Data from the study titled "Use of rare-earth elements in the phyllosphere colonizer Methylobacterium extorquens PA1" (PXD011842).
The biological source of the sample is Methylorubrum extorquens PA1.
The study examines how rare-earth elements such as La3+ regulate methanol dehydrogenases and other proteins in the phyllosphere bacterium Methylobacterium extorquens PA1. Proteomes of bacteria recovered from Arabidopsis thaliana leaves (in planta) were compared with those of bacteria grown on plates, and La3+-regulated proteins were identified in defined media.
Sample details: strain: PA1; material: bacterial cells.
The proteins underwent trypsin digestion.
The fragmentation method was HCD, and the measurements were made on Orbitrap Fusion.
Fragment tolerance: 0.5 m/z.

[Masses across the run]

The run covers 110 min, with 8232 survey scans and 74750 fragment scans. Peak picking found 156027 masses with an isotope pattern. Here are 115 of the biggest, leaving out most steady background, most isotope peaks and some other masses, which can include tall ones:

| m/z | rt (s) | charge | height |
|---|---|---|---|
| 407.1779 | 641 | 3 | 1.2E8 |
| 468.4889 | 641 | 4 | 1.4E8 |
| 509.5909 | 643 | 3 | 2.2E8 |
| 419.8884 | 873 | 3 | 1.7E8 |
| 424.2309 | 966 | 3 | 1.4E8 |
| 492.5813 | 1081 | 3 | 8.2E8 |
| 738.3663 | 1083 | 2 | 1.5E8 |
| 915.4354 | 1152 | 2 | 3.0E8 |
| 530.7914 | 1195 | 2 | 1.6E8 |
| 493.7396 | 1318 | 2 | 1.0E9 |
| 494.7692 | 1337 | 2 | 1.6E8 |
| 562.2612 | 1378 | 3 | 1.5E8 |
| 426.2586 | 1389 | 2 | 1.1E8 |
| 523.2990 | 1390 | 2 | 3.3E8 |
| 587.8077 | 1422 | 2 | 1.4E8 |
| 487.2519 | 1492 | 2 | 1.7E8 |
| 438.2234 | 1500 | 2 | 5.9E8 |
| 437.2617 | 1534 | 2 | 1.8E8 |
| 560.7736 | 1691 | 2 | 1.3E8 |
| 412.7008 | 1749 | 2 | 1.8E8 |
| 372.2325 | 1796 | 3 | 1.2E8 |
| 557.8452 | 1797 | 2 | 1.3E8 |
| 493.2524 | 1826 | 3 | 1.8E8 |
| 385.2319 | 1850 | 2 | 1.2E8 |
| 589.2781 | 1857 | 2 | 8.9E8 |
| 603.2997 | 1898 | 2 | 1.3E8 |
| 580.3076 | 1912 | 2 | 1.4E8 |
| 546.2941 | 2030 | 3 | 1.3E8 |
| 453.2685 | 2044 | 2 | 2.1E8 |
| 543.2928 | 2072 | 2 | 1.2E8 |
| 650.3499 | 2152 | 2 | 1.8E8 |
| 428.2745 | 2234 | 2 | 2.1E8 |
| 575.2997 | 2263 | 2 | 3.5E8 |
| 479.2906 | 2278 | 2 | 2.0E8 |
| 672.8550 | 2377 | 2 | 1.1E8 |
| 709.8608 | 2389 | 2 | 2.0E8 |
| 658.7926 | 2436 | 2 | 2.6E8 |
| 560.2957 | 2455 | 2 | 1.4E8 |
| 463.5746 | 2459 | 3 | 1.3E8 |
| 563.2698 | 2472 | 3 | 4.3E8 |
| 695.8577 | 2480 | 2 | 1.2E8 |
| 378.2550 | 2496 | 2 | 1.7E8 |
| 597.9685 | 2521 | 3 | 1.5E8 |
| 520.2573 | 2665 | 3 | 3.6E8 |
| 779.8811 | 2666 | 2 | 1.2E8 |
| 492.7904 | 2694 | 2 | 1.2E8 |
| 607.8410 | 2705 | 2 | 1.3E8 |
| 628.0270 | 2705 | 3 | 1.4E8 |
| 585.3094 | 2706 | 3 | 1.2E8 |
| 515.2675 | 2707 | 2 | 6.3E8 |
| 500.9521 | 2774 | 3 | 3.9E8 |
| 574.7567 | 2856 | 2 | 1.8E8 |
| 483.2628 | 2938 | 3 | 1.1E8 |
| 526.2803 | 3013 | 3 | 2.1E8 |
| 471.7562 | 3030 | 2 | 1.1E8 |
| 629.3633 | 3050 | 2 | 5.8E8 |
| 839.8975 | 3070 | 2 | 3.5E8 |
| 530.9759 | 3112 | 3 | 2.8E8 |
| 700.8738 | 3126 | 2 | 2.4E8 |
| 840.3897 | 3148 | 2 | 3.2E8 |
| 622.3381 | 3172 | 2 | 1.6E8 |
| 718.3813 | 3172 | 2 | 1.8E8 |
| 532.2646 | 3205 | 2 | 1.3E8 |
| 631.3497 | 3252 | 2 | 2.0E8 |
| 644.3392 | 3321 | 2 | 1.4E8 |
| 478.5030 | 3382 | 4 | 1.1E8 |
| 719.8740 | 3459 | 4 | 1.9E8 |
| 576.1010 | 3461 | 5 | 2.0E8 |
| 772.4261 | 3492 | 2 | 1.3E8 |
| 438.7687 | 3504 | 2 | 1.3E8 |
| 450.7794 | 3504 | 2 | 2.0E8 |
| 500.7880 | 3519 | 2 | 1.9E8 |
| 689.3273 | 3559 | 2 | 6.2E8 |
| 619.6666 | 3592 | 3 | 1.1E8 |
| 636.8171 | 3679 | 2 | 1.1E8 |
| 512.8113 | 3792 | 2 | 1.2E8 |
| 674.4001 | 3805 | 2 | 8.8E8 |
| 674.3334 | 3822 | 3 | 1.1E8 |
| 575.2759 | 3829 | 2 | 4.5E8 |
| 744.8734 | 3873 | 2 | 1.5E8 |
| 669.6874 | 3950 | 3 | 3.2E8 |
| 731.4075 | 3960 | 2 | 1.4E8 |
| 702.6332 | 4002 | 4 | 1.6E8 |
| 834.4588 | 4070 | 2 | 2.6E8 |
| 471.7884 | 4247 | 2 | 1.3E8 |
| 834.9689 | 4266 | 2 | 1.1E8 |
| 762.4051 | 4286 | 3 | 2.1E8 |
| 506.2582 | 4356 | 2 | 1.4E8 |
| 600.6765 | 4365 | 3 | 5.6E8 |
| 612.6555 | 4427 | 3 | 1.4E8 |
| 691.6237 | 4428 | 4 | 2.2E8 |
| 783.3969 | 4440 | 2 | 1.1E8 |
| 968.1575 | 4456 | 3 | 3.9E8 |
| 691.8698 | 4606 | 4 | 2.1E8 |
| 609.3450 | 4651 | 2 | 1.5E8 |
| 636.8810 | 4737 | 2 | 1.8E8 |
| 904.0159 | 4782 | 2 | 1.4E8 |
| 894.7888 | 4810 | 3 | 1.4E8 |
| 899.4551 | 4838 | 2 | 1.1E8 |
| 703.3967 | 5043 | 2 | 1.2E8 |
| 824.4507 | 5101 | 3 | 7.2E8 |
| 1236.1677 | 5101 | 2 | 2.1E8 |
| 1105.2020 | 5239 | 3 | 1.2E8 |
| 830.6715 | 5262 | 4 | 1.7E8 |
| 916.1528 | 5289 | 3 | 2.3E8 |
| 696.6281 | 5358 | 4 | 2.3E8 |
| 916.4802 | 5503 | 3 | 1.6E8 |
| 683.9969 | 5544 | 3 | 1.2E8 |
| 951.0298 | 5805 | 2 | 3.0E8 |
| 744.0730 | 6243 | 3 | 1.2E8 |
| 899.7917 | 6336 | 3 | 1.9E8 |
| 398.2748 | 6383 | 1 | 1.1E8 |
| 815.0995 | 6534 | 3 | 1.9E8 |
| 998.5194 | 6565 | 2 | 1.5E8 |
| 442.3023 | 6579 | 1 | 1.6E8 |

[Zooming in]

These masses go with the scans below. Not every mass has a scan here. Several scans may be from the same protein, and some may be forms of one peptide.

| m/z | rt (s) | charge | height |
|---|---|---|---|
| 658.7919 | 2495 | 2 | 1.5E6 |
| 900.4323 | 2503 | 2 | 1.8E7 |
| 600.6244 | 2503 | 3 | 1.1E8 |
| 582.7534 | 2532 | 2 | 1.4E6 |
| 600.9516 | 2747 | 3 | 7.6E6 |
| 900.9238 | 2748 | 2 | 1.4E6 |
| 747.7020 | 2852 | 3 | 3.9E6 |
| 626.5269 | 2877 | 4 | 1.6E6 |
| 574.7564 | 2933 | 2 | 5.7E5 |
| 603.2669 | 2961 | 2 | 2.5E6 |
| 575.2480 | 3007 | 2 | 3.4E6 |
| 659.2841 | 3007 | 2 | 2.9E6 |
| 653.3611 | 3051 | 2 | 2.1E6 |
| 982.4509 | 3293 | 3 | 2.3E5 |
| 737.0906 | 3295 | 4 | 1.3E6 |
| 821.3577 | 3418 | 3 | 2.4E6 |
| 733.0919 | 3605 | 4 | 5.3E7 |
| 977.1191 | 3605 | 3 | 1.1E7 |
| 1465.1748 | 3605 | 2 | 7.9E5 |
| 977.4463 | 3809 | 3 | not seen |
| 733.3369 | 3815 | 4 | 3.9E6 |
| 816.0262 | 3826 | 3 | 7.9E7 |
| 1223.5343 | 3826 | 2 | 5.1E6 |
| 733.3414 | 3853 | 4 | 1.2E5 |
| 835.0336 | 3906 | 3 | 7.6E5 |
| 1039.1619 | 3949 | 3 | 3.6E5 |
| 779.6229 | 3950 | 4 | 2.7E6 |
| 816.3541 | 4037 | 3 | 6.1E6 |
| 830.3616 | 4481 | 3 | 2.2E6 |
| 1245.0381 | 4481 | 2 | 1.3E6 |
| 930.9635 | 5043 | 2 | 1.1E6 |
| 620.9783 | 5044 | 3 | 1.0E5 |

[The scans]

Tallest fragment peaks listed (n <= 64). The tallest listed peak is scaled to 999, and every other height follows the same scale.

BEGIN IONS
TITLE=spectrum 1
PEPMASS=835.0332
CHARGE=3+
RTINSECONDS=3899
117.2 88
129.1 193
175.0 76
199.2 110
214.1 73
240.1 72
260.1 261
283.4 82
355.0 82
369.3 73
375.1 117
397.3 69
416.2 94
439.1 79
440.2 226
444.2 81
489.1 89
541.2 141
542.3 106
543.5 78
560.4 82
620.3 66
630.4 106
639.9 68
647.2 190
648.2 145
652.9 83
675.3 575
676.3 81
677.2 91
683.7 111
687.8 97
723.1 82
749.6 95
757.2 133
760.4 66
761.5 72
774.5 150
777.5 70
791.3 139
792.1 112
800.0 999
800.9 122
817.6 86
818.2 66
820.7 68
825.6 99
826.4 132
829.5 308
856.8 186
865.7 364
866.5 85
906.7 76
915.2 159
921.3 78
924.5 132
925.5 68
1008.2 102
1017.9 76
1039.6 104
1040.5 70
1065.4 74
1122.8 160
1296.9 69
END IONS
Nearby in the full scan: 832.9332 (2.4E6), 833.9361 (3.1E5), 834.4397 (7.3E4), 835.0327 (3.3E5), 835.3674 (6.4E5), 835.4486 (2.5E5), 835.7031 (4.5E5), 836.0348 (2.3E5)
Explained peaks: 117.2 -> a1+; 129.1 -> y1-H2O+; 260.1 -> b2+ or y2+; 375.1 -> b3+ or y3+; 489.1 -> b4+; 647.2 -> a5+; 675.3 -> b5+; 676.3 -> b5+ M+1; 723.1 -> y12++; 757.2 -> b6-NH3+; 774.5 -> b6+; 800.0 -> y14++; 865.7 -> y15++; 915.2 -> y16++; 924.5 -> y8+; 925.5 -> y8+ M+1; 1008.2 -> y17++; 1039.6 -> y9+; 1040.5 -> y9+ M+1; 1122.8 -> y19++ or b19++
Suggested sequence: (+57.02)-SDDNWVMPGKNYDSNNFSDLK, probability 70%

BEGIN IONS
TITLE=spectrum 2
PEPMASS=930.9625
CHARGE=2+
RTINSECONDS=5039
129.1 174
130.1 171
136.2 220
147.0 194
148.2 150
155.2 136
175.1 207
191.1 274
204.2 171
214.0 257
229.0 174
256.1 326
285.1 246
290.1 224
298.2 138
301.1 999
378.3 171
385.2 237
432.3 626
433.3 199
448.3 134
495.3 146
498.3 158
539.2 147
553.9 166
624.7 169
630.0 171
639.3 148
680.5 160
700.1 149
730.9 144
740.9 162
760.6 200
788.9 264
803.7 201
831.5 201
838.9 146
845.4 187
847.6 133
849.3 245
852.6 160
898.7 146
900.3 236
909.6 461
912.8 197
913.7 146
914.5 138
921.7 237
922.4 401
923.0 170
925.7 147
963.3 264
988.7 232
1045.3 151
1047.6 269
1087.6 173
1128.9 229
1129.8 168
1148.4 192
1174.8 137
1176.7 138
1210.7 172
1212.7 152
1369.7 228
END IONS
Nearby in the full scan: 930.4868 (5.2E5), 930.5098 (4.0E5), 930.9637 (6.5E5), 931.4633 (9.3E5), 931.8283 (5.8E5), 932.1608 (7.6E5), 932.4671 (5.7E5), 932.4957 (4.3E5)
Explained peaks: 129.1 -> a1+ or y1-H2O+; 147.0 -> y1+; 204.2 -> y2+; 256.1 -> b2+; 301.1 -> y3+; 385.2 -> b3+; 432.3 -> y4+; 433.3 -> y4+ M+1; 498.3 -> b4+; 831.5 -> y7+; 922.4 -> precursor-H2O++; 1148.4 -> y10+
Suggested sequence: (+43.01)-LVELSKSDDNWVMPGK, probability 90%

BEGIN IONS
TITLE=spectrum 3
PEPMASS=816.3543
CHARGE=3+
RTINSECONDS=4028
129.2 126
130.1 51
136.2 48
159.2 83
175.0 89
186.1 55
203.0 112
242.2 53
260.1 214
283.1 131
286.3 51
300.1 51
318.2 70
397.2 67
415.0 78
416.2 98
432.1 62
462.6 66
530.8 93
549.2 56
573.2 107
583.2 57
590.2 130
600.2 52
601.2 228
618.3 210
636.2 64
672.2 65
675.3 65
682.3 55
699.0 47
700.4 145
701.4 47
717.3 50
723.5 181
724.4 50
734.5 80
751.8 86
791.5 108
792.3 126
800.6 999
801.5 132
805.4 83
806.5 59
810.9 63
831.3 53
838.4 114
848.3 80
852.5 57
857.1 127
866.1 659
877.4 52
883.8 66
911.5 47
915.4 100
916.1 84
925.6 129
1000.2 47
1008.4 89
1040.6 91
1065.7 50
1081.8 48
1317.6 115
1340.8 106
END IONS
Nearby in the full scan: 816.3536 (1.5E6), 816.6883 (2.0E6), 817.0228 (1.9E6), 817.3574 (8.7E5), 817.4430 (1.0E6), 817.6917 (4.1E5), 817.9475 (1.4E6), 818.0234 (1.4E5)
Explained peaks: 129.2 -> y1-H2O+; 136.2 -> immonium Y; 159.2 -> immonium W; 175.0 -> a2+; 203.0 -> b2+; 242.2 -> y2-H2O+; 260.1 -> y2+; 300.1 -> b3-H2O+; 318.2 -> b3+; 432.1 -> b4+; 590.2 -> a5+; 600.2 -> b5-H2O+; 601.2 -> b5-NH3+; 618.3 -> b5+; 700.4 -> b6-NH3+; 701.4 -> b6-NH3+ M+1; 717.3 -> b6+; 723.5 -> y12++; 751.8 -> y13++; 791.5 -> y14-H2O++; 800.6 -> y14++; 805.4 -> b14++; 831.3 -> b7-NH3+; 838.4 -> y7+; 848.3 -> b7+; 857.1 -> y15-H2O++; 866.1 -> y15++; 915.4 -> y16++; 925.6 -> y8+; 1008.4 -> y17++; 1040.6 -> y9+; 1065.7 -> y18++; 1317.6 -> y11+
Suggested sequence: SDDNWVMPGKNYDSNN(+0.98)FSDLK, probability 55%; alternatively SDDNWVMPGKNYDSN(+0.98)NFSDLK, probability 40%
The doubt is over which residue is modified.

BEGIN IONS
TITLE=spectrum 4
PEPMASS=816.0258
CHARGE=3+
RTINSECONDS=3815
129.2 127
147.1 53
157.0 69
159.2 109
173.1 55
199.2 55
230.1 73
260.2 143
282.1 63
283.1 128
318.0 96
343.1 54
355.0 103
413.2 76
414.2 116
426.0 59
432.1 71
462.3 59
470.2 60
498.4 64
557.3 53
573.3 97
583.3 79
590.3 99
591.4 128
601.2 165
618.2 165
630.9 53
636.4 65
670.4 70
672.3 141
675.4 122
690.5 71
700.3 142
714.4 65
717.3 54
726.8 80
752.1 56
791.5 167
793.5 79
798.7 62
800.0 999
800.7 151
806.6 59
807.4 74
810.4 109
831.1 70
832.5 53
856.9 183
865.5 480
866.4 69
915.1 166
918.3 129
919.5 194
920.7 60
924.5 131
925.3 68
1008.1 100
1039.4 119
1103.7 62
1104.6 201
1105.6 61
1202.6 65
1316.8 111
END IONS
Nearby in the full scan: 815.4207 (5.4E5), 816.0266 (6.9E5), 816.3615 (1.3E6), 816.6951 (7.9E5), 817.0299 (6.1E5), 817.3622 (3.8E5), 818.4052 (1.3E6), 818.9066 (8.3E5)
Explained peaks: 129.2 -> y1-H2O+; 147.1 -> y1+; 159.2 -> immonium W; 260.2 -> y2+; 318.0 -> b3+; 414.2 -> b4-H2O+; 432.1 -> b4+; 462.3 -> y4+; 591.4 -> y5-H2O+; 601.2 -> b5-NH3+; 618.2 -> b5+; 672.3 -> y17+++; 700.3 -> b6-NH3+; 717.3 -> b6+; 800.0 -> y14++; 810.4 -> precursor-H2O+++; 856.9 -> y15-NH3++ or y15-H2O++; 865.5 -> y15++; 915.1 -> y16++; 919.5 -> b16++; 924.5 -> y8+; 925.3 -> y8+ M+1; 1008.1 -> y17++; 1039.4 -> y9+; 1202.6 -> y10+
Suggested sequence: SDDNWVMPGKNYDSNNFSDLK, probability 99%

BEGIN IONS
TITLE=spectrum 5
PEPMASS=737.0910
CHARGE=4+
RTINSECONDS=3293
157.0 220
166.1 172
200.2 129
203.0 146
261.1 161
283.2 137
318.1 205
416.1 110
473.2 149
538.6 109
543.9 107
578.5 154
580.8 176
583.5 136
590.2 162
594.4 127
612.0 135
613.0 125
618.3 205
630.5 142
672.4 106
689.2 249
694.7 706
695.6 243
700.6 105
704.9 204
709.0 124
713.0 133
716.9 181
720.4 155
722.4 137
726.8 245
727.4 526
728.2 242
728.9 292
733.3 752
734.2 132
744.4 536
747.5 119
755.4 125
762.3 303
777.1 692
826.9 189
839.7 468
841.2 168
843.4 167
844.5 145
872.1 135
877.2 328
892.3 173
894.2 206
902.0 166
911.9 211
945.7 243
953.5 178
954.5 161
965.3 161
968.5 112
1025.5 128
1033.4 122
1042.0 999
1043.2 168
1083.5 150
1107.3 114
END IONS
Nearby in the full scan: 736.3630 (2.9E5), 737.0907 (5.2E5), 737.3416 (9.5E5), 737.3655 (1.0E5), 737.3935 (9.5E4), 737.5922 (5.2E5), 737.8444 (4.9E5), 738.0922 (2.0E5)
Explained peaks: 203.0 -> b2+; 261.1 -> y2+; 318.1 -> b3+; 618.3 -> b5+; 630.5 -> y5+; 694.7 -> y18+++; 762.3 -> y13++; 777.1 -> y20+++; 843.4 -> y14++; 877.2 -> y22+++; 945.7 -> y8+
Suggested sequence: SDDNWVM(+15.99)PGKNYDSNNFSDLKQINK, probability 85%

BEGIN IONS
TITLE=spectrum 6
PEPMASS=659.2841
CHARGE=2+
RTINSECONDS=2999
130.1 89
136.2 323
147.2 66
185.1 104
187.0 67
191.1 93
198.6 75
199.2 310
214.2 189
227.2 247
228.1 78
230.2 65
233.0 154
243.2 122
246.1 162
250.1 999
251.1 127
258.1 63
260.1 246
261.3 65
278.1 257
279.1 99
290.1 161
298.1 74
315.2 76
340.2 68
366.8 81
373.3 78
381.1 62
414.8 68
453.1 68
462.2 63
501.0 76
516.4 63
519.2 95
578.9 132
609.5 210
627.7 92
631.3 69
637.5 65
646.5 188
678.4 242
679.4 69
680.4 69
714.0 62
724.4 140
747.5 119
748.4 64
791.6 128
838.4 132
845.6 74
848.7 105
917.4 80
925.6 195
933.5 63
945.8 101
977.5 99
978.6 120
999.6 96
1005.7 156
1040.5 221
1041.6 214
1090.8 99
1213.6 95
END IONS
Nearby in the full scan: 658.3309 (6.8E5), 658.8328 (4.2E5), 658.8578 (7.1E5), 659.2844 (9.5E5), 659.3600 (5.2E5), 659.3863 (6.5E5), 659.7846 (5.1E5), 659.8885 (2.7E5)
Explained peaks: 130.1 -> y1-NH3+; 136.2 -> immonium Y; 147.2 -> y1+; 243.2 -> y2-NH3+; 250.1 -> a2+; 260.1 -> b2-H2O+ or y2+; 278.1 -> b2+; 609.5 -> y5+; 724.4 -> y6+; 838.4 -> y7+; 925.6 -> y8+; 1040.5 -> y9+
Suggested sequence: NYDSNN(+0.98)FSDLK, probability 85%; alternatively NYDSN(+0.98)NFSDLK, probability 10%
The doubt is over which residue is modified.

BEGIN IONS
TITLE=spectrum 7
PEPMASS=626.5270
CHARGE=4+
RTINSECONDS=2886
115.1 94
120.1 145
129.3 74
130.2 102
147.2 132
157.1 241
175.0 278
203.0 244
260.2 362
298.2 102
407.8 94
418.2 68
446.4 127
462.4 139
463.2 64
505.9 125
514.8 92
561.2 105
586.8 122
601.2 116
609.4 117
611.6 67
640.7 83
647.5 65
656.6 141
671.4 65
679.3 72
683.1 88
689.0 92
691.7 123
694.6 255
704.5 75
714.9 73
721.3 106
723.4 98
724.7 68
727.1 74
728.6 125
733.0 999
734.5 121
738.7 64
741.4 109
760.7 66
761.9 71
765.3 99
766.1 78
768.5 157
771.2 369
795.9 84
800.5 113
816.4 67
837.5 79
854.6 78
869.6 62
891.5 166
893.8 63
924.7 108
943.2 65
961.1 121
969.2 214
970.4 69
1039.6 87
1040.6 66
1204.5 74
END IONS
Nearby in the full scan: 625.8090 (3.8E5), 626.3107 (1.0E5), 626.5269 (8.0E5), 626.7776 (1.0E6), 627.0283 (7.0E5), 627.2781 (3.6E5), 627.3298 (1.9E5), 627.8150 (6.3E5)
Explained peaks: no assignments
Suggested sequence: no confident match

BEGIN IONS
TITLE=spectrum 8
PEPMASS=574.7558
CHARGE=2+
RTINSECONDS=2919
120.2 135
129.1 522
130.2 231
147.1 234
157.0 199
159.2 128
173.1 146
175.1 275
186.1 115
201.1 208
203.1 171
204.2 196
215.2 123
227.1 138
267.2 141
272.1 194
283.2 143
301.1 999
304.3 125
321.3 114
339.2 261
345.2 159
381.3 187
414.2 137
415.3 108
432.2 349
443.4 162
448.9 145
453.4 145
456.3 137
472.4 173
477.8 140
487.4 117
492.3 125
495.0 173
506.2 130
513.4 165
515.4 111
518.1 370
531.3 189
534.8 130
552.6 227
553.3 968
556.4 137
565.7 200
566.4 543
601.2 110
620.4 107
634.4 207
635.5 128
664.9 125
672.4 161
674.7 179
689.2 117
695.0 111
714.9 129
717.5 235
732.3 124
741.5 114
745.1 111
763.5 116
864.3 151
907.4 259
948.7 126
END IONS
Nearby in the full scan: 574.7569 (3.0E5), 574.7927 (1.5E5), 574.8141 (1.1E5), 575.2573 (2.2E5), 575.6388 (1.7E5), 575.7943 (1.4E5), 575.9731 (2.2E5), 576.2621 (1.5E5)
Compared with scan 2, this peptide measures about 712.41 Da lighter. The peaks in common include that scan's y1+, y2+ and y3+.
Explained peaks: 129.1 -> y1-H2O+; 147.1 -> y1+; 159.2 -> immonium W; 175.1 -> a2+; 186.1 -> y2-H2O+ or b2-NH3+; 203.1 -> b2+; 204.2 -> y2+; 283.2 -> y3-H2O+; 301.1 -> y3+; 414.2 -> y4-H2O+ or b4-H2O+; 432.2 -> b4+; 531.3 -> y5+; 601.2 -> b5-NH3+; 717.5 -> y6+
Suggested sequence: SDDNWVMPGK, probability 99%

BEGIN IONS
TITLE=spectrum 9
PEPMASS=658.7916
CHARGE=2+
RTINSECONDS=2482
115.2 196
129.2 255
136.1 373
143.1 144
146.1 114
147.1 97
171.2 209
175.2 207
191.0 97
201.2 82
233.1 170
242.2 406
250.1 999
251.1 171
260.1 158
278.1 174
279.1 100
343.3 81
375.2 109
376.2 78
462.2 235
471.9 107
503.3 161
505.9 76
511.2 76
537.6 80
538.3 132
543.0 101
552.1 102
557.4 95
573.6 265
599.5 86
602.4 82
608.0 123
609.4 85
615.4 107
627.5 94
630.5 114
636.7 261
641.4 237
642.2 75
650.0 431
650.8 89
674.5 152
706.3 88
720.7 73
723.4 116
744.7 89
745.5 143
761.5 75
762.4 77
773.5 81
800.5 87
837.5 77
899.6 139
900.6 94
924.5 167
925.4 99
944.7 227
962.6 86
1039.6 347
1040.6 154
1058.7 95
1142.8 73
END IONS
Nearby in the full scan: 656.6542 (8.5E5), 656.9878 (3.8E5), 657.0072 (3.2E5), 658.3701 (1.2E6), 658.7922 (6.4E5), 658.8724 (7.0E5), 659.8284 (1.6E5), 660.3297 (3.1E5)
Explained peaks: 129.2 -> y1-H2O+; 136.1 -> immonium Y; 242.2 -> y2-H2O+; 250.1 -> a2+; 260.1 -> y2+ or b2-H2O+; 278.1 -> b2+; 375.2 -> y3+ or b3-H2O+; 462.2 -> y4+ or b4-H2O+; 511.2 -> y9-H2O++; 609.4 -> y5+; 650.0 -> precursor-H2O++; 723.4 -> y6+; 924.5 -> y8+; 925.4 -> y8+ M+1; 1039.6 -> y9+; 1040.6 -> y9+ M+1
Suggested sequence: NYDSNNFSDLK, probability 99%

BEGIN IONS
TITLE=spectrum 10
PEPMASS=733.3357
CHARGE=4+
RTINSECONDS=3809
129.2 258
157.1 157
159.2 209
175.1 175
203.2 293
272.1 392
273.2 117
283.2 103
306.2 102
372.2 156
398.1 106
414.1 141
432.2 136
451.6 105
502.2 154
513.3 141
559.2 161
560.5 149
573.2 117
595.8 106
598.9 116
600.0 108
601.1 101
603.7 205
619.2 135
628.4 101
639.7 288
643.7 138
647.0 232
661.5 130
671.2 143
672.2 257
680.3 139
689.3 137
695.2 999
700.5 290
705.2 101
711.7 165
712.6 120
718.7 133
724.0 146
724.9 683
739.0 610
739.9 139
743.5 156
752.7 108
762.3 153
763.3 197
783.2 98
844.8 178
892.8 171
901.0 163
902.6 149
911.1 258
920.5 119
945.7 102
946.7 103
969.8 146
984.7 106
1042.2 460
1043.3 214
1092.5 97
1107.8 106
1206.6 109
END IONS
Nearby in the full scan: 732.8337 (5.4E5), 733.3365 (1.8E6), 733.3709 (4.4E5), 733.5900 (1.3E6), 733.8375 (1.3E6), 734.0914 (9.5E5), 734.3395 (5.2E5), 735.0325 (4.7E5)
Relative to scan 5, the neutral mass is about 15.02 Da lighter. Recurring here: scan 5's b2+, y8+ and y18+++.
Explained peaks: 129.2 -> y1-H2O+; 159.2 -> immonium W; 175.1 -> a2+; 203.2 -> b2+; 414.1 -> b4-H2O+; 432.2 -> b4+; 502.2 -> y4+; 661.5 -> y11++; 695.2 -> y18+++; 705.2 -> y12++; 739.0 -> y19+++; 743.5 -> y6+; 901.0 -> y15++; 945.7 -> y8+; 1042.2 -> y18++; 1092.5 -> y9+; 1107.8 -> y19++; 1206.6 -> y10+
Suggested sequence: SDDNWVMPGKNYDSN(+0.98)NFSDLKQINK, probability 90%; alternatively SDDNWVMPGKNYDSNN(+0.98)FSDLKQINK, probability 5%
The doubt is over which residue is modified.

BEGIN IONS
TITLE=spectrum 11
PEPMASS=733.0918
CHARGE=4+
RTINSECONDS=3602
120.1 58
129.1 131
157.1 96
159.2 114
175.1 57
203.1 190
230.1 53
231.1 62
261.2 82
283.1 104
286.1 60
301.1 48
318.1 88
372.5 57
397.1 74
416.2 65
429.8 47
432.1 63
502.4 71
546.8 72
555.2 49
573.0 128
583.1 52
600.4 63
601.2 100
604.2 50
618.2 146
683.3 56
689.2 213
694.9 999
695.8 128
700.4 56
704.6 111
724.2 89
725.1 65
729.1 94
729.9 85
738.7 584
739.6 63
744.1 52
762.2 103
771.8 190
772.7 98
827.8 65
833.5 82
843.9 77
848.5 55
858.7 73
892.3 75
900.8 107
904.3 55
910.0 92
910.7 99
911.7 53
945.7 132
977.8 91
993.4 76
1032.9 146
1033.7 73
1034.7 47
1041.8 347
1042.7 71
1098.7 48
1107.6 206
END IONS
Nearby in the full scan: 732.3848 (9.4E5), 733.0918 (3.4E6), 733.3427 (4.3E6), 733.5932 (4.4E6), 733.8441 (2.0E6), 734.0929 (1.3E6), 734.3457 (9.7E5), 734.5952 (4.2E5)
Against scan 10, the neutral mass is about 0.98 Da lighter. The peaks in common include that scan's b2+, b4+, y4+, y8+, y15++, y18++, y18+++ and y19+++.
Explained peaks: 120.1 -> immonium F; 129.1 -> y1-H2O+; 159.2 -> immonium W; 175.1 -> a2+; 203.1 -> b2+; 261.2 -> y2+; 318.1 -> b3+; 372.5 -> y6++; 429.8 -> y7++; 432.1 -> b4+; 502.4 -> y4+; 600.4 -> b5-H2O+; 618.2 -> b5+; 694.9 -> y18+++; 700.4 -> b6-NH3+; 704.6 -> y12++ or b12++; 729.1 -> precursor-H2O++++; 738.7 -> y19+++; 762.2 -> y13++ or b13++; 771.8 -> y20+++; 833.5 -> y21+++; 848.5 -> b7+; 858.7 -> y7+; 900.8 -> y15++; 910.0 -> y23+++; 910.7 -> b16-H2O++; 945.7 -> y8+; 1041.8 -> y18++
Suggested sequence: SDDNWVMPGKNYDSNNFSDLKQINK, probability 99%

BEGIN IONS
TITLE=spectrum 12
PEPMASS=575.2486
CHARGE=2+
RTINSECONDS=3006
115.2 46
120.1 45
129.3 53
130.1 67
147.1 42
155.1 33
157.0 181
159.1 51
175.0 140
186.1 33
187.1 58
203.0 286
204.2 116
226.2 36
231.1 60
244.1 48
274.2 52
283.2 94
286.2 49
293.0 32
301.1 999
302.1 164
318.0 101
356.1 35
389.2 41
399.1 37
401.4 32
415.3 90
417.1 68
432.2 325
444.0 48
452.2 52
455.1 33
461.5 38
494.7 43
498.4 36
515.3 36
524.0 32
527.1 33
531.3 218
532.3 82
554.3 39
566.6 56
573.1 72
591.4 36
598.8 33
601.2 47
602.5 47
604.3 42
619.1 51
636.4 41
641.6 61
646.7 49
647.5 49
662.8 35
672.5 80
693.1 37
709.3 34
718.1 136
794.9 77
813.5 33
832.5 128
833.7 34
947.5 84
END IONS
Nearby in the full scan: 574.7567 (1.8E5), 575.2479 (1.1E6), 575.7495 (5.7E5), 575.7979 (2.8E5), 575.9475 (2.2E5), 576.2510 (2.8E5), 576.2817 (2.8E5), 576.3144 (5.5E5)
Against scan 8, the neutral mass is about 0.99 Da heavier. The peaks in common include scan 8's b2+, y1+, y3+ and y5+.
Explained peaks: 130.1 -> y1-NH3+; 147.1 -> y1+; 159.1 -> immonium W; 175.0 -> a2+; 187.1 -> y2-NH3+; 203.0 -> b2+; 283.2 -> y3-H2O+; 301.1 -> y3+; 318.0 -> b3+; 415.3 -> b4-H2O+ or y4-NH3+; 432.2 -> y4+; 531.3 -> y5+; 532.3 -> y5+ M+1; 601.2 -> b5-H2O+; 619.1 -> b5+; 718.1 -> b6+; 832.5 -> y7+; 833.7 -> y7+ M+1; 947.5 -> y8+
Suggested sequence: SDDN(+0.98)WVMPGK, probability 85%

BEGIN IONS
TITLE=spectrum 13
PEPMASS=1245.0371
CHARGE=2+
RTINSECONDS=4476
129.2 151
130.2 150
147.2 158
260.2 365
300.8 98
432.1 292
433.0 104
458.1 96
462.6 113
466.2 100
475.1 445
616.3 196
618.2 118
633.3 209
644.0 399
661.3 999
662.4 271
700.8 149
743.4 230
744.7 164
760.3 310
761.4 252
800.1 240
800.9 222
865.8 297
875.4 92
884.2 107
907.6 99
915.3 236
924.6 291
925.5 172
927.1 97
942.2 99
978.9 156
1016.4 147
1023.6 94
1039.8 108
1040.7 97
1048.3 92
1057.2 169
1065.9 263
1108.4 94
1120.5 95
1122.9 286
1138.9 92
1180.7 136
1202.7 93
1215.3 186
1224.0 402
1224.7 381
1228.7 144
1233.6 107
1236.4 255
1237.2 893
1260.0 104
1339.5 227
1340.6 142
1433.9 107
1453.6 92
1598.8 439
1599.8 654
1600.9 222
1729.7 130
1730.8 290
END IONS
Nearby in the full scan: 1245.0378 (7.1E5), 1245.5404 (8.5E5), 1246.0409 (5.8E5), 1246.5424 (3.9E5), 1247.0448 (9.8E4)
Compared with scan 4, this peptide measures about 43.00 Da heavier. The peaks in common include scan 4's y1+, y2+, y8+, y10+ and y14++. Shifted by that mass: scan 4's b4+ to 475.1, b5+ to 661.3, b6+ to 760.3.
Explained peaks: 129.2 -> y1-H2O+; 147.2 -> y1+; 260.2 -> y2+; 458.1 -> b4-NH3+; 475.1 -> b4+; 633.3 -> a5+; 661.3 -> b5+; 662.4 -> b5+ M+1; 743.4 -> b6-NH3+; 760.3 -> b6+; 800.1 -> y14++; 924.6 -> y8+; 925.5 -> y8+ M+1; 1202.7 -> y10+; 1598.8 -> y14+; 1729.7 -> y15+
Suggested sequence: (+43.01)-SDDNWVMPGKNYDSNNFSDLK, probability 80%

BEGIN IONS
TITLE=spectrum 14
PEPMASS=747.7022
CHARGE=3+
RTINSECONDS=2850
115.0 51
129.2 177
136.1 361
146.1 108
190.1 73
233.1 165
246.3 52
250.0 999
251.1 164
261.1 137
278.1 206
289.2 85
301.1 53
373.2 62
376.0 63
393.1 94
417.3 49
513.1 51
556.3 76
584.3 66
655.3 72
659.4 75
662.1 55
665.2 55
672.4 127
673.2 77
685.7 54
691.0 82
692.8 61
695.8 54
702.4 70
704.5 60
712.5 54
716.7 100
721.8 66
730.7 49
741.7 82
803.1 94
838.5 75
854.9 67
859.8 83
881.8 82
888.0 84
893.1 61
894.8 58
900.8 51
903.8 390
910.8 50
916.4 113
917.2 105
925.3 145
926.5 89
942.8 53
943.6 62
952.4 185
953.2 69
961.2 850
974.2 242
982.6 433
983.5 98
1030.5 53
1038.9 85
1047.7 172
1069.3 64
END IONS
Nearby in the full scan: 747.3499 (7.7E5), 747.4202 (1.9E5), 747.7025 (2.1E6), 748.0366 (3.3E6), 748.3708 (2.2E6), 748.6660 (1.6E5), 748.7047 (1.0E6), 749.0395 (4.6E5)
Explained peaks: 129.2 -> y1-H2O+; 136.1 -> immonium Y; 246.3 -> y2+; 250.0 -> a2+; 261.1 -> b2-NH3+; 278.1 -> b2+; 393.1 -> b3+; 417.3 -> y4+; 702.4 -> y6+; 741.7 -> precursor-H2O+++; 881.8 -> y15++; 925.3 -> y16++ or b8-NH3+; 943.6 -> y8+; 982.6 -> y17++; 1038.9 -> b18-H2O++
Suggested sequence: NYDSNNFSDLKQINK(+43.01)GNVK, probability 65%; alternatively NYDSNNFSDLK(+43.01)QINKGNVK, probability 10%
The doubt is over which residue is modified.

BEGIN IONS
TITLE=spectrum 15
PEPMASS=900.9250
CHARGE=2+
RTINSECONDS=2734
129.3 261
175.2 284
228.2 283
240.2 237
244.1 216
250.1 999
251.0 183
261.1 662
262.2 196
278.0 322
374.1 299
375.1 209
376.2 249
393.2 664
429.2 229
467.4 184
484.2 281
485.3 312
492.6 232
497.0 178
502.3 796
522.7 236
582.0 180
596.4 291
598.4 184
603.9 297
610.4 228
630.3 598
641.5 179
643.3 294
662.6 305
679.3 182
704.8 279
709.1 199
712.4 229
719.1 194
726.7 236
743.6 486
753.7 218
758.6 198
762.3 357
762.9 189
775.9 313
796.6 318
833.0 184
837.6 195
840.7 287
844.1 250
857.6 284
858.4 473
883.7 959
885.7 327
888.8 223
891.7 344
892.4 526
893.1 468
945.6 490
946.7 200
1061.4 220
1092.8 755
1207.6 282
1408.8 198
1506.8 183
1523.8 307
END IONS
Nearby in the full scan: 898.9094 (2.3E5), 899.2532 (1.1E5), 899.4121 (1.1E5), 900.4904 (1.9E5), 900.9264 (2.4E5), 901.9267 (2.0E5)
Compared with scan 6, this peptide measures about 483.28 Da heavier. The peaks in common include that scan's b2+. Moved by the same mass: that scan's y1+ to 630.3 (y5+ here), y5+ to 1092.8 (y9+ here), y6+ to 1207.6 (y10+ here), y8+ to 1408.8 (y12+ here), y9+ to 1523.8 (y13+ here).
Explained peaks: 244.1 -> y2-NH3+; 250.1 -> a2+; 261.1 -> y2+; 278.0 -> b2+; 374.1 -> y3+; 376.2 -> b3-NH3+; 393.2 -> b3+; 484.2 -> y4-H2O+; 502.3 -> y4+; 630.3 -> y5+; 704.8 -> y12++; 709.1 -> b6+; 743.6 -> y6+; 762.3 -> y13++; 844.1 -> y14++; 858.4 -> y7+; 891.7 -> precursor-H2O++; 945.6 -> y8+; 946.7 -> y8+ M+1; 1092.8 -> y9+; 1207.6 -> y10+; 1408.8 -> y12+; 1506.8 -> y13-NH3+; 1523.8 -> y13+
Suggested sequence: NYDSNN(+0.98)FSDLKQINK, probability 85%; alternatively NYDSN(+0.98)NFSDLKQINK, probability 10%
The doubt is over which residue is modified.

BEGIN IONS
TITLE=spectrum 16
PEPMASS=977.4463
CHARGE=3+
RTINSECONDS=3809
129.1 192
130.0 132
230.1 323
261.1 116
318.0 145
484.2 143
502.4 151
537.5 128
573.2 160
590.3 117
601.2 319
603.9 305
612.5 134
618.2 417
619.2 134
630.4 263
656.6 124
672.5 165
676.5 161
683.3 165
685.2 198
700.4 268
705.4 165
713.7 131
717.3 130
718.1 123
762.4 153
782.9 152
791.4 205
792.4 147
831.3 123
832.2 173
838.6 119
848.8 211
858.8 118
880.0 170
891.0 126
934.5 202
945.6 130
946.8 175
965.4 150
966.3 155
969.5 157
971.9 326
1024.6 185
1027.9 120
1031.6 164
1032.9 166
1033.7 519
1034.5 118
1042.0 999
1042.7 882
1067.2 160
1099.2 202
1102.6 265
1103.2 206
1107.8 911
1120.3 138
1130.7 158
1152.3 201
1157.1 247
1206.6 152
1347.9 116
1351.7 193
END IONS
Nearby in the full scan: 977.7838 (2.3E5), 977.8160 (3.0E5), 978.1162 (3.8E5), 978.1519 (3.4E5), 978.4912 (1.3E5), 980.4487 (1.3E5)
Same neutral mass as scan 10, at another charge and at about the same time. Recurring here: scan 10's y4+, y8+, y10+, y18++ and y19++.
Explained peaks: 129.1 -> y1-H2O+; 261.1 -> y2+; 318.0 -> b3+; 484.2 -> y4-H2O+; 502.4 -> y4+; 590.3 -> a5+; 601.2 -> y15+++ or b5-NH3+; 603.9 -> y10++; 612.5 -> y5-H2O+; 618.2 -> b5+; 619.2 -> b5+ M+1; 630.4 -> y5+; 717.3 -> b6+; 831.3 -> b7-NH3+; 891.0 -> b23+++; 945.6 -> y8+; 965.4 -> y16++; 1027.9 -> b18-H2O++; 1042.0 -> y18++; 1107.8 -> y19++; 1130.7 -> b10+; 1157.1 -> y20++; 1206.6 -> y10+
Suggested sequence: SDDNWVMPGKNYDSN(+0.98)NFSDLKQINK, probability 75%; alternatively SDDNWVMPGKN(+0.98)YDSNNFSDLKQINK, probability 20%
The doubt is over which residue is modified.

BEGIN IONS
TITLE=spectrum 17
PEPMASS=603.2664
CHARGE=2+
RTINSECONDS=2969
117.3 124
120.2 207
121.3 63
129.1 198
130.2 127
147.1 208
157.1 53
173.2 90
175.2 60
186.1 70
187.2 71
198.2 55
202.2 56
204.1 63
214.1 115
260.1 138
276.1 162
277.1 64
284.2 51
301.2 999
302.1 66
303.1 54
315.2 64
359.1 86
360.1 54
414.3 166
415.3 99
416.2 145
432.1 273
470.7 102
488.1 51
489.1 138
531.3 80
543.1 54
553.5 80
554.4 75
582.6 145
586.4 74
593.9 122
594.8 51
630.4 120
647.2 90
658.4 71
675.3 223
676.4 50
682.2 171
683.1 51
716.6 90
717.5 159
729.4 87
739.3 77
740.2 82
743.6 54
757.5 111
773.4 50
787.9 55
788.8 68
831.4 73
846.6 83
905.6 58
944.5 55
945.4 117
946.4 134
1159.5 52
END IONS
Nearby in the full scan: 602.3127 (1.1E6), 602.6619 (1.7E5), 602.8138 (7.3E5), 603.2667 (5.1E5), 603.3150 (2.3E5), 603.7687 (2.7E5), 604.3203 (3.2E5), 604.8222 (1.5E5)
Relative to scan 8, this peptide measures about 57.02 Da heavier. The peaks in common include that scan's y1+, y2+, y3+, y5+ and y6+. Shifted by that mass: that scan's b2+ to 260.1, b4+ to 489.1.
Explained peaks: 129.1 -> y1-H2O+; 147.1 -> y1+; 186.1 -> y2-H2O+; 187.2 -> y2-NH3+; 204.1 -> y2+; 260.1 -> b2+; 284.2 -> y3-NH3+; 301.2 -> y3+; 359.1 -> y6++; 414.3 -> y4-H2O+; 416.2 -> y7++; 432.1 -> y4+; 489.1 -> b4+; 531.3 -> y5+; 647.2 -> a5+; 675.3 -> b5+; 676.4 -> b5+ M+1; 717.5 -> y6+; 831.4 -> y7+; 946.4 -> y8+
Suggested sequence: (+57.02)-SDDNWVMPGK, probability 75%

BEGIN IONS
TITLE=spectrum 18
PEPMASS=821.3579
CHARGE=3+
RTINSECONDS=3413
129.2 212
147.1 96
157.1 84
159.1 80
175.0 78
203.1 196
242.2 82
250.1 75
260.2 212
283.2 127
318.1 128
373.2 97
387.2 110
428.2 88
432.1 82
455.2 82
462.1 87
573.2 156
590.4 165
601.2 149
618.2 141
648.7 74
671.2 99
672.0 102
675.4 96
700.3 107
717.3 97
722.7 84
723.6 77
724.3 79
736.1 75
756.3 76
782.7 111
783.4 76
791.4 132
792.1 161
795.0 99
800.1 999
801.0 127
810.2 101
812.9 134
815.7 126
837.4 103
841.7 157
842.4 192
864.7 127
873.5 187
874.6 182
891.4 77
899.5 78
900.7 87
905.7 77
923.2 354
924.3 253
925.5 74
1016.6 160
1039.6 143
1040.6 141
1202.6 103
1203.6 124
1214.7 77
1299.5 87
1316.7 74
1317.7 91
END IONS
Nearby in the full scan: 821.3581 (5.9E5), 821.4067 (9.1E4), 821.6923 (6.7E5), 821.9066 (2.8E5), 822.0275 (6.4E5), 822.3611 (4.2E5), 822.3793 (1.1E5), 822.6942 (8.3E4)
Relative to scan 4, this peptide measures about 16.00 Da heavier. Shared peaks include scan 4's b4+, b5+, b6+, y1+, y2+, y9+, y10+ and y14++. Moved by the same mass, divided by the ion's charge: scan 4's y15++ to 873.5, y16++ to 923.2.
Explained peaks: 129.2 -> y1-H2O+; 147.1 -> y1+; 159.1 -> immonium W; 175.0 -> a2+; 203.1 -> b2+; 242.2 -> y2-H2O+; 260.2 -> y2+; 318.1 -> b3+; 432.1 -> b4+; 601.2 -> b5-NH3+; 618.2 -> b5+; 700.3 -> b6-NH3+; 717.3 -> b6+; 722.7 -> y12++; 800.1 -> y14++; 815.7 -> precursor-H2O+++; 837.4 -> y7+; 873.5 -> y15++; 923.2 -> y16++; 1039.6 -> y9+; 1202.6 -> y10+; 1316.7 -> y11+
Suggested sequence: SDDNWVM(+15.99)PGKNYDSNNFSDLK, probability 99%

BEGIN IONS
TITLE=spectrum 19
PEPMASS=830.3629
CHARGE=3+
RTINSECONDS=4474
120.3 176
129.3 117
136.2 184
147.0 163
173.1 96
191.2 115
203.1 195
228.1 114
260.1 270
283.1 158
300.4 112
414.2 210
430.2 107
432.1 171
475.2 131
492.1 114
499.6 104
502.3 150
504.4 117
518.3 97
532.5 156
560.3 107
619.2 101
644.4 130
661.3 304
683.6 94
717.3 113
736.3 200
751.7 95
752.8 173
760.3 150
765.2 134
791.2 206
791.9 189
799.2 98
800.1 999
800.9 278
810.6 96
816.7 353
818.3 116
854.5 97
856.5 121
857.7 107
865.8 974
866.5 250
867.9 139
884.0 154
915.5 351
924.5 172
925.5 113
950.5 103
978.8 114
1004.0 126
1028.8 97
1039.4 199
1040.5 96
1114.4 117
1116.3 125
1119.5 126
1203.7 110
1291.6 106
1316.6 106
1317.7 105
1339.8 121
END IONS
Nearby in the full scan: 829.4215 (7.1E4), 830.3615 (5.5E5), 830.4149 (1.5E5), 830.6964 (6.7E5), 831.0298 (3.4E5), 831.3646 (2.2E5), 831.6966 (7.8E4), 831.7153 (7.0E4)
Compared with scan 4, the neutral mass is about 43.01 Da heavier. Shared peaks include that scan's y1+, y2+, y8+, y9+, y14++ and y15++. Shifted by that mass: that scan's b4+ to 475.2, b5+ to 661.3, b6+ to 760.3.
Explained peaks: 120.3 -> immonium F; 136.2 -> immonium Y; 147.0 -> y1+; 228.1 -> b2-H2O+; 260.1 -> y2+; 475.2 -> b4+; 644.4 -> b11++; 661.3 -> b5+; 751.7 -> y13++; 760.3 -> b6+; 800.1 -> y14++; 865.8 -> y15++; 884.0 -> b15++; 924.5 -> y8+; 925.5 -> y8+ M+1; 1039.4 -> y9+; 1040.5 -> y9+ M+1; 1316.6 -> y11+; 1317.7 -> y11+ M+1
Suggested sequence: (+43.01)-SDDNWVMPGKNYDSNNFSDLK, probability 65%

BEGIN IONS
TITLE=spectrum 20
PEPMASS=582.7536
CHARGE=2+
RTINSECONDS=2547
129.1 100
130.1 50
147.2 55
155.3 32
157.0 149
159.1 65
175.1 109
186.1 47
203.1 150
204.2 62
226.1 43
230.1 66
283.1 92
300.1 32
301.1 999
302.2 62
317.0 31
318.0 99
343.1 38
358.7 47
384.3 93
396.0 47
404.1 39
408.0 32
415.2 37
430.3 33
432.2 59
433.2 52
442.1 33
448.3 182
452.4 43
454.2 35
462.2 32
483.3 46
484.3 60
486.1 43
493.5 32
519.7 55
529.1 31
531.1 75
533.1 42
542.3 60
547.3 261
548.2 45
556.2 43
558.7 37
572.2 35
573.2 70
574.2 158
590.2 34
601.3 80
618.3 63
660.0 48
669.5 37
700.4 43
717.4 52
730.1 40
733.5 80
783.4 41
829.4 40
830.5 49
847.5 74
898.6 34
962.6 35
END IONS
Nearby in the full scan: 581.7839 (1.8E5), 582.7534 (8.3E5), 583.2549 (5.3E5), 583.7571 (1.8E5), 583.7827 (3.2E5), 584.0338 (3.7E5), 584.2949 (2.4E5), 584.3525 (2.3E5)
Relative to scan 8, this peptide measures about 16.00 Da heavier. Shared peaks include scan 8's b2+, b4+, y1+ and y3+. Moved by the same mass: scan 8's y5+ to 547.3, y6+ to 733.5.
Explained peaks: 129.1 -> y1-H2O+; 147.2 -> y1+; 159.1 -> immonium W; 175.1 -> a2+; 203.1 -> b2+; 283.1 -> y3-H2O+; 300.1 -> b3-H2O+; 301.1 -> y3+; 318.0 -> b3+; 404.1 -> a4+; 415.2 -> b4-NH3+; 430.3 -> y4-H2O+; 432.2 -> b4+; 448.3 -> y4+; 547.3 -> y5+; 548.2 -> y5+ M+1; 601.3 -> b5-NH3+; 618.3 -> b5+; 700.4 -> b6-NH3+; 717.4 -> b6+; 733.5 -> y6+; 829.4 -> y7-H2O+; 830.5 -> y7-NH3+; 847.5 -> y7+
Suggested sequence: SDDNWVM(+15.99)PGK, probability 99%

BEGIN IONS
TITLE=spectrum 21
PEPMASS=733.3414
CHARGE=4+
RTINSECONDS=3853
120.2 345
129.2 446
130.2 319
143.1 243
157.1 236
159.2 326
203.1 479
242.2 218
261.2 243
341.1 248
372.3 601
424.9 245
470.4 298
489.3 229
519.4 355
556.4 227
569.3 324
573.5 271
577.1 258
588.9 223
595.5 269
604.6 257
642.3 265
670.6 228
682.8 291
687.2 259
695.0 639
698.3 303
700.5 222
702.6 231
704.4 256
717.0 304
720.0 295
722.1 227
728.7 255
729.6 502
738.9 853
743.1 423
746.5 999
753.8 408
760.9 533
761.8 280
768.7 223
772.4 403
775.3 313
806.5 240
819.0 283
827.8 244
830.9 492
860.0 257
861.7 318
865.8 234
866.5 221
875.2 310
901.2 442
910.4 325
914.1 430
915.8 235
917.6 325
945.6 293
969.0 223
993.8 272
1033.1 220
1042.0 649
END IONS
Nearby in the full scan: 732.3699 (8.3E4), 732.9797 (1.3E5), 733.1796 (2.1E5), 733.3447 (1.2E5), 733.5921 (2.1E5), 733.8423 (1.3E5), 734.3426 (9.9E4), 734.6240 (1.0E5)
Explained peaks: 120.2 -> immonium F; 159.2 -> immonium W; 203.1 -> b2+; 261.2 -> y2+; 372.3 -> y6++; 695.0 -> y18+++; 704.4 -> b12++ or y12++; 728.7 -> precursor-H2O++++; 945.6 -> y8+; 1042.0 -> y18++
Suggested sequence: SDDNWVMPGKNYDSNNFSDLKQINK via the M+1 peak, probability 50%; alternatively SDDNWVMPGKN(+0.98)YDSNNFSDLKQINK, probability 10%

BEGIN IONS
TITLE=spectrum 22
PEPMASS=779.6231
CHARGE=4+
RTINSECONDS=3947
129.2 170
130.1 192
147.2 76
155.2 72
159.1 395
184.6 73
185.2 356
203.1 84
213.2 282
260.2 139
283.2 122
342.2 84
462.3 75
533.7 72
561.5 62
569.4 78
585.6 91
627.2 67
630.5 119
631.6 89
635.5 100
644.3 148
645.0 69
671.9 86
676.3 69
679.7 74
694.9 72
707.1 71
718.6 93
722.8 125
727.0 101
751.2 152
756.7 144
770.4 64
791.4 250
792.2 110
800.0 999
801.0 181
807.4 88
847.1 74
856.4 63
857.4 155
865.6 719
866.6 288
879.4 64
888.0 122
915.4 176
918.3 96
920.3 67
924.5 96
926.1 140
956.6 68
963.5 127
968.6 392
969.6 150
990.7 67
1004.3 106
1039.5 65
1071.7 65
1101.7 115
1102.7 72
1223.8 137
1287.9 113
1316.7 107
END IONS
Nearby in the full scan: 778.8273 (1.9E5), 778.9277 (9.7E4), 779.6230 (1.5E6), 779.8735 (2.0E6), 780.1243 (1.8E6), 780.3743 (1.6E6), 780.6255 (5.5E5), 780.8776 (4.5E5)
Compared with scan 4, the neutral mass is about 669.41 Da heavier. Recurring here: that scan's y1+, y2+, y4+, y8+, y9+, y14++, y15++ and y16++. Shifted by that mass: scan 4's b4+ to 1101.7 (b10+ here).
Explained peaks: 129.2 -> y1-H2O+; 130.1 -> y1-NH3+; 147.2 -> y1+; 159.1 -> immonium W; 185.2 -> a2+; 213.2 -> b2+; 260.2 -> y2+; 342.2 -> b3+; 462.3 -> y4+; 533.7 -> y14+++; 644.3 -> b11++; 722.8 -> y12++; 800.0 -> y14++; 856.4 -> y15-H2O++; 865.6 -> y15++; 888.0 -> y23+++; 915.4 -> y16++; 924.5 -> y8+; 968.6 -> y25+++; 990.7 -> b26+++; 1039.5 -> y9+; 1101.7 -> b10+; 1102.7 -> b10+ M+1; 1223.8 -> y21++; 1287.9 -> y22++ or b11+; 1316.7 -> y11+
Suggested sequence: LVELSKSDDNWVMPGKNYDSNNFSDLK, probability 99%

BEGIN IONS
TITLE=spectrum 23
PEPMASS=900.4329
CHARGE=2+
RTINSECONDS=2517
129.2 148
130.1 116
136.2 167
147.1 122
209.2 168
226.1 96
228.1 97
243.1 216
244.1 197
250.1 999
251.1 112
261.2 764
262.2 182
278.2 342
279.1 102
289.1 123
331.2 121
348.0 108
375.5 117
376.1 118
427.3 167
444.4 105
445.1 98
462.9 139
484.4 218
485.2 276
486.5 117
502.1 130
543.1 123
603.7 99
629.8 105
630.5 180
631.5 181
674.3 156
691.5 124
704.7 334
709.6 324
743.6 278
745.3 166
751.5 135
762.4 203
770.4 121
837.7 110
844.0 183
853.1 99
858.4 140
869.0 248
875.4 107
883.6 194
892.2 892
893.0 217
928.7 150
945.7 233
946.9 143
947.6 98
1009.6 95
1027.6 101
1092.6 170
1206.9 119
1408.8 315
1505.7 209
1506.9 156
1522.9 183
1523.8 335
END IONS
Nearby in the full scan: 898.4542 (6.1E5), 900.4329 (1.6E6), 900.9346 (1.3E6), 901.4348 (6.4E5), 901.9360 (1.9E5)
Relative to scan 15, the neutral mass is about 0.98 Da lighter. The peaks in common include that scan's b2+, y2+, y5+, y6+, y8+, y9+ and y12++.
Explained peaks: 129.2 -> y1-H2O+; 136.2 -> immonium Y; 147.1 -> y1+; 250.1 -> a2+; 261.2 -> y2+; 278.2 -> b2+; 376.1 -> b3-NH3+; 484.4 -> y4-H2O+; 630.5 -> y5+; 704.7 -> y12++; 743.6 -> y6+; 770.4 -> b13++; 945.7 -> y8+; 1092.6 -> y9+; 1206.9 -> y10+; 1522.9 -> y13+
Suggested sequence: NYDSNNFSDLKQINK, probability 99%

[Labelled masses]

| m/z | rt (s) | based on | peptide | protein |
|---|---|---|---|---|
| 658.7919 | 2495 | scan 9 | NYDSNNFSDLK | mxaF |
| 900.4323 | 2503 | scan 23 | NYDSNNFSDLKQINK | mxaF |
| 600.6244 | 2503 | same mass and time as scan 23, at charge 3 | NYDSNNFSDLKQINK | mxaF |
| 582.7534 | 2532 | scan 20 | SDDNWVM(+15.99)PGK | mxaF |
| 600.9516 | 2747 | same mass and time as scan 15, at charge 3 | NYDSNN(+0.98)FSDLKQINK (site uncertain) | mxaF |
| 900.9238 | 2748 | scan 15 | NYDSNN(+0.98)FSDLKQINK (site uncertain) | mxaF |
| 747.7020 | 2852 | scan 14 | NYDSNNFSDLKQINK(+43.01)GNVK (uncertain) | mxaF, if the peptide is right |
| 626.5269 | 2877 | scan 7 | unknown | - |
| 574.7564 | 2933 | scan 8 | SDDNWVMPGK | mxaF |
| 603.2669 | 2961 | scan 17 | (+57.02)-SDDNWVMPGK (uncertain) | mxaF, if the peptide is right |
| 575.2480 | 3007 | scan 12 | SDDN(+0.98)WVMPGK | mxaF |
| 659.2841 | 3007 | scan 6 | NYDSNN(+0.98)FSDLK (site uncertain) | mxaF |
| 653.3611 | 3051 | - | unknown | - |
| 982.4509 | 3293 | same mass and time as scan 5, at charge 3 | SDDNWVM(+15.99)PGKNYDSNNFSDLKQINK | mxaF |
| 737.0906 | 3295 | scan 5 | SDDNWVM(+15.99)PGKNYDSNNFSDLKQINK | mxaF |
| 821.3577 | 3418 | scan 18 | SDDNWVM(+15.99)PGKNYDSNNFSDLK | mxaF |
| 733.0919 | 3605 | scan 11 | SDDNWVMPGKNYDSNNFSDLKQINK | mxaF |
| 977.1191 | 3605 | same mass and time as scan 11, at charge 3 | SDDNWVMPGKNYDSNNFSDLKQINK | mxaF |
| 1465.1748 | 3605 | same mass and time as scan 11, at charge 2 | SDDNWVMPGKNYDSNNFSDLKQINK | mxaF |
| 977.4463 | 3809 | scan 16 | SDDNWVMPGKNYDSN(+0.98)NFSDLKQINK (site uncertain) | mxaF |
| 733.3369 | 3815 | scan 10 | SDDNWVMPGKNYDSN(+0.98)NFSDLKQINK (site uncertain) | mxaF |
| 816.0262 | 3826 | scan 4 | SDDNWVMPGKNYDSNNFSDLK | mxaF |
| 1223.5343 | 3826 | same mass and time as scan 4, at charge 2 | SDDNWVMPGKNYDSNNFSDLK | mxaF |
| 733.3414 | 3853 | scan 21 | SDDNWVMPGKNYDSNNFSDLKQINK via the M+1 peak (uncertain) | mxaF, if the peptide is right |
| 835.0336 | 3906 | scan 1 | (+57.02)-SDDNWVMPGKNYDSNNFSDLK (uncertain) | mxaF, if the peptide is right |
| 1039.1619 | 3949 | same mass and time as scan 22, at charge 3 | LVELSKSDDNWVMPGKNYDSNNFSDLK | mxaF |
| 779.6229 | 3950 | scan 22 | LVELSKSDDNWVMPGKNYDSNNFSDLK | mxaF |
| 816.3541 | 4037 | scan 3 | SDDNWVMPGKNYDSNN(+0.98)FSDLK (site uncertain) | mxaF |
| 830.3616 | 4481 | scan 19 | (+43.01)-SDDNWVMPGKNYDSNNFSDLK (uncertain) | mxaF, if the peptide is right |
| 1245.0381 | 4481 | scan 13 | (+43.01)-SDDNWVMPGKNYDSNNFSDLK (uncertain) | mxaF, if the peptide is right |
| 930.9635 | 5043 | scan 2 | (+43.01)-LVELSKSDDNWVMPGK | mxaF |
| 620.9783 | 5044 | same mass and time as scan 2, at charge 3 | (+43.01)-LVELSKSDDNWVMPGK | mxaF |

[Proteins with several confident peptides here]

- Scans 2, 3, 4, 5, 6, 8, 9, 10, 11, 12, 15, 16, 18, 20, 22 and 23: 7 peptides of Methanol dehydrogenase, alpha subunit (mxaF, A0A1P8QPB7, Methylorubrum extorquens). These scans cover residues 31-61 of its 626 residues. Scans 1, 13, 14, 17, 19 and 21 may belong here too.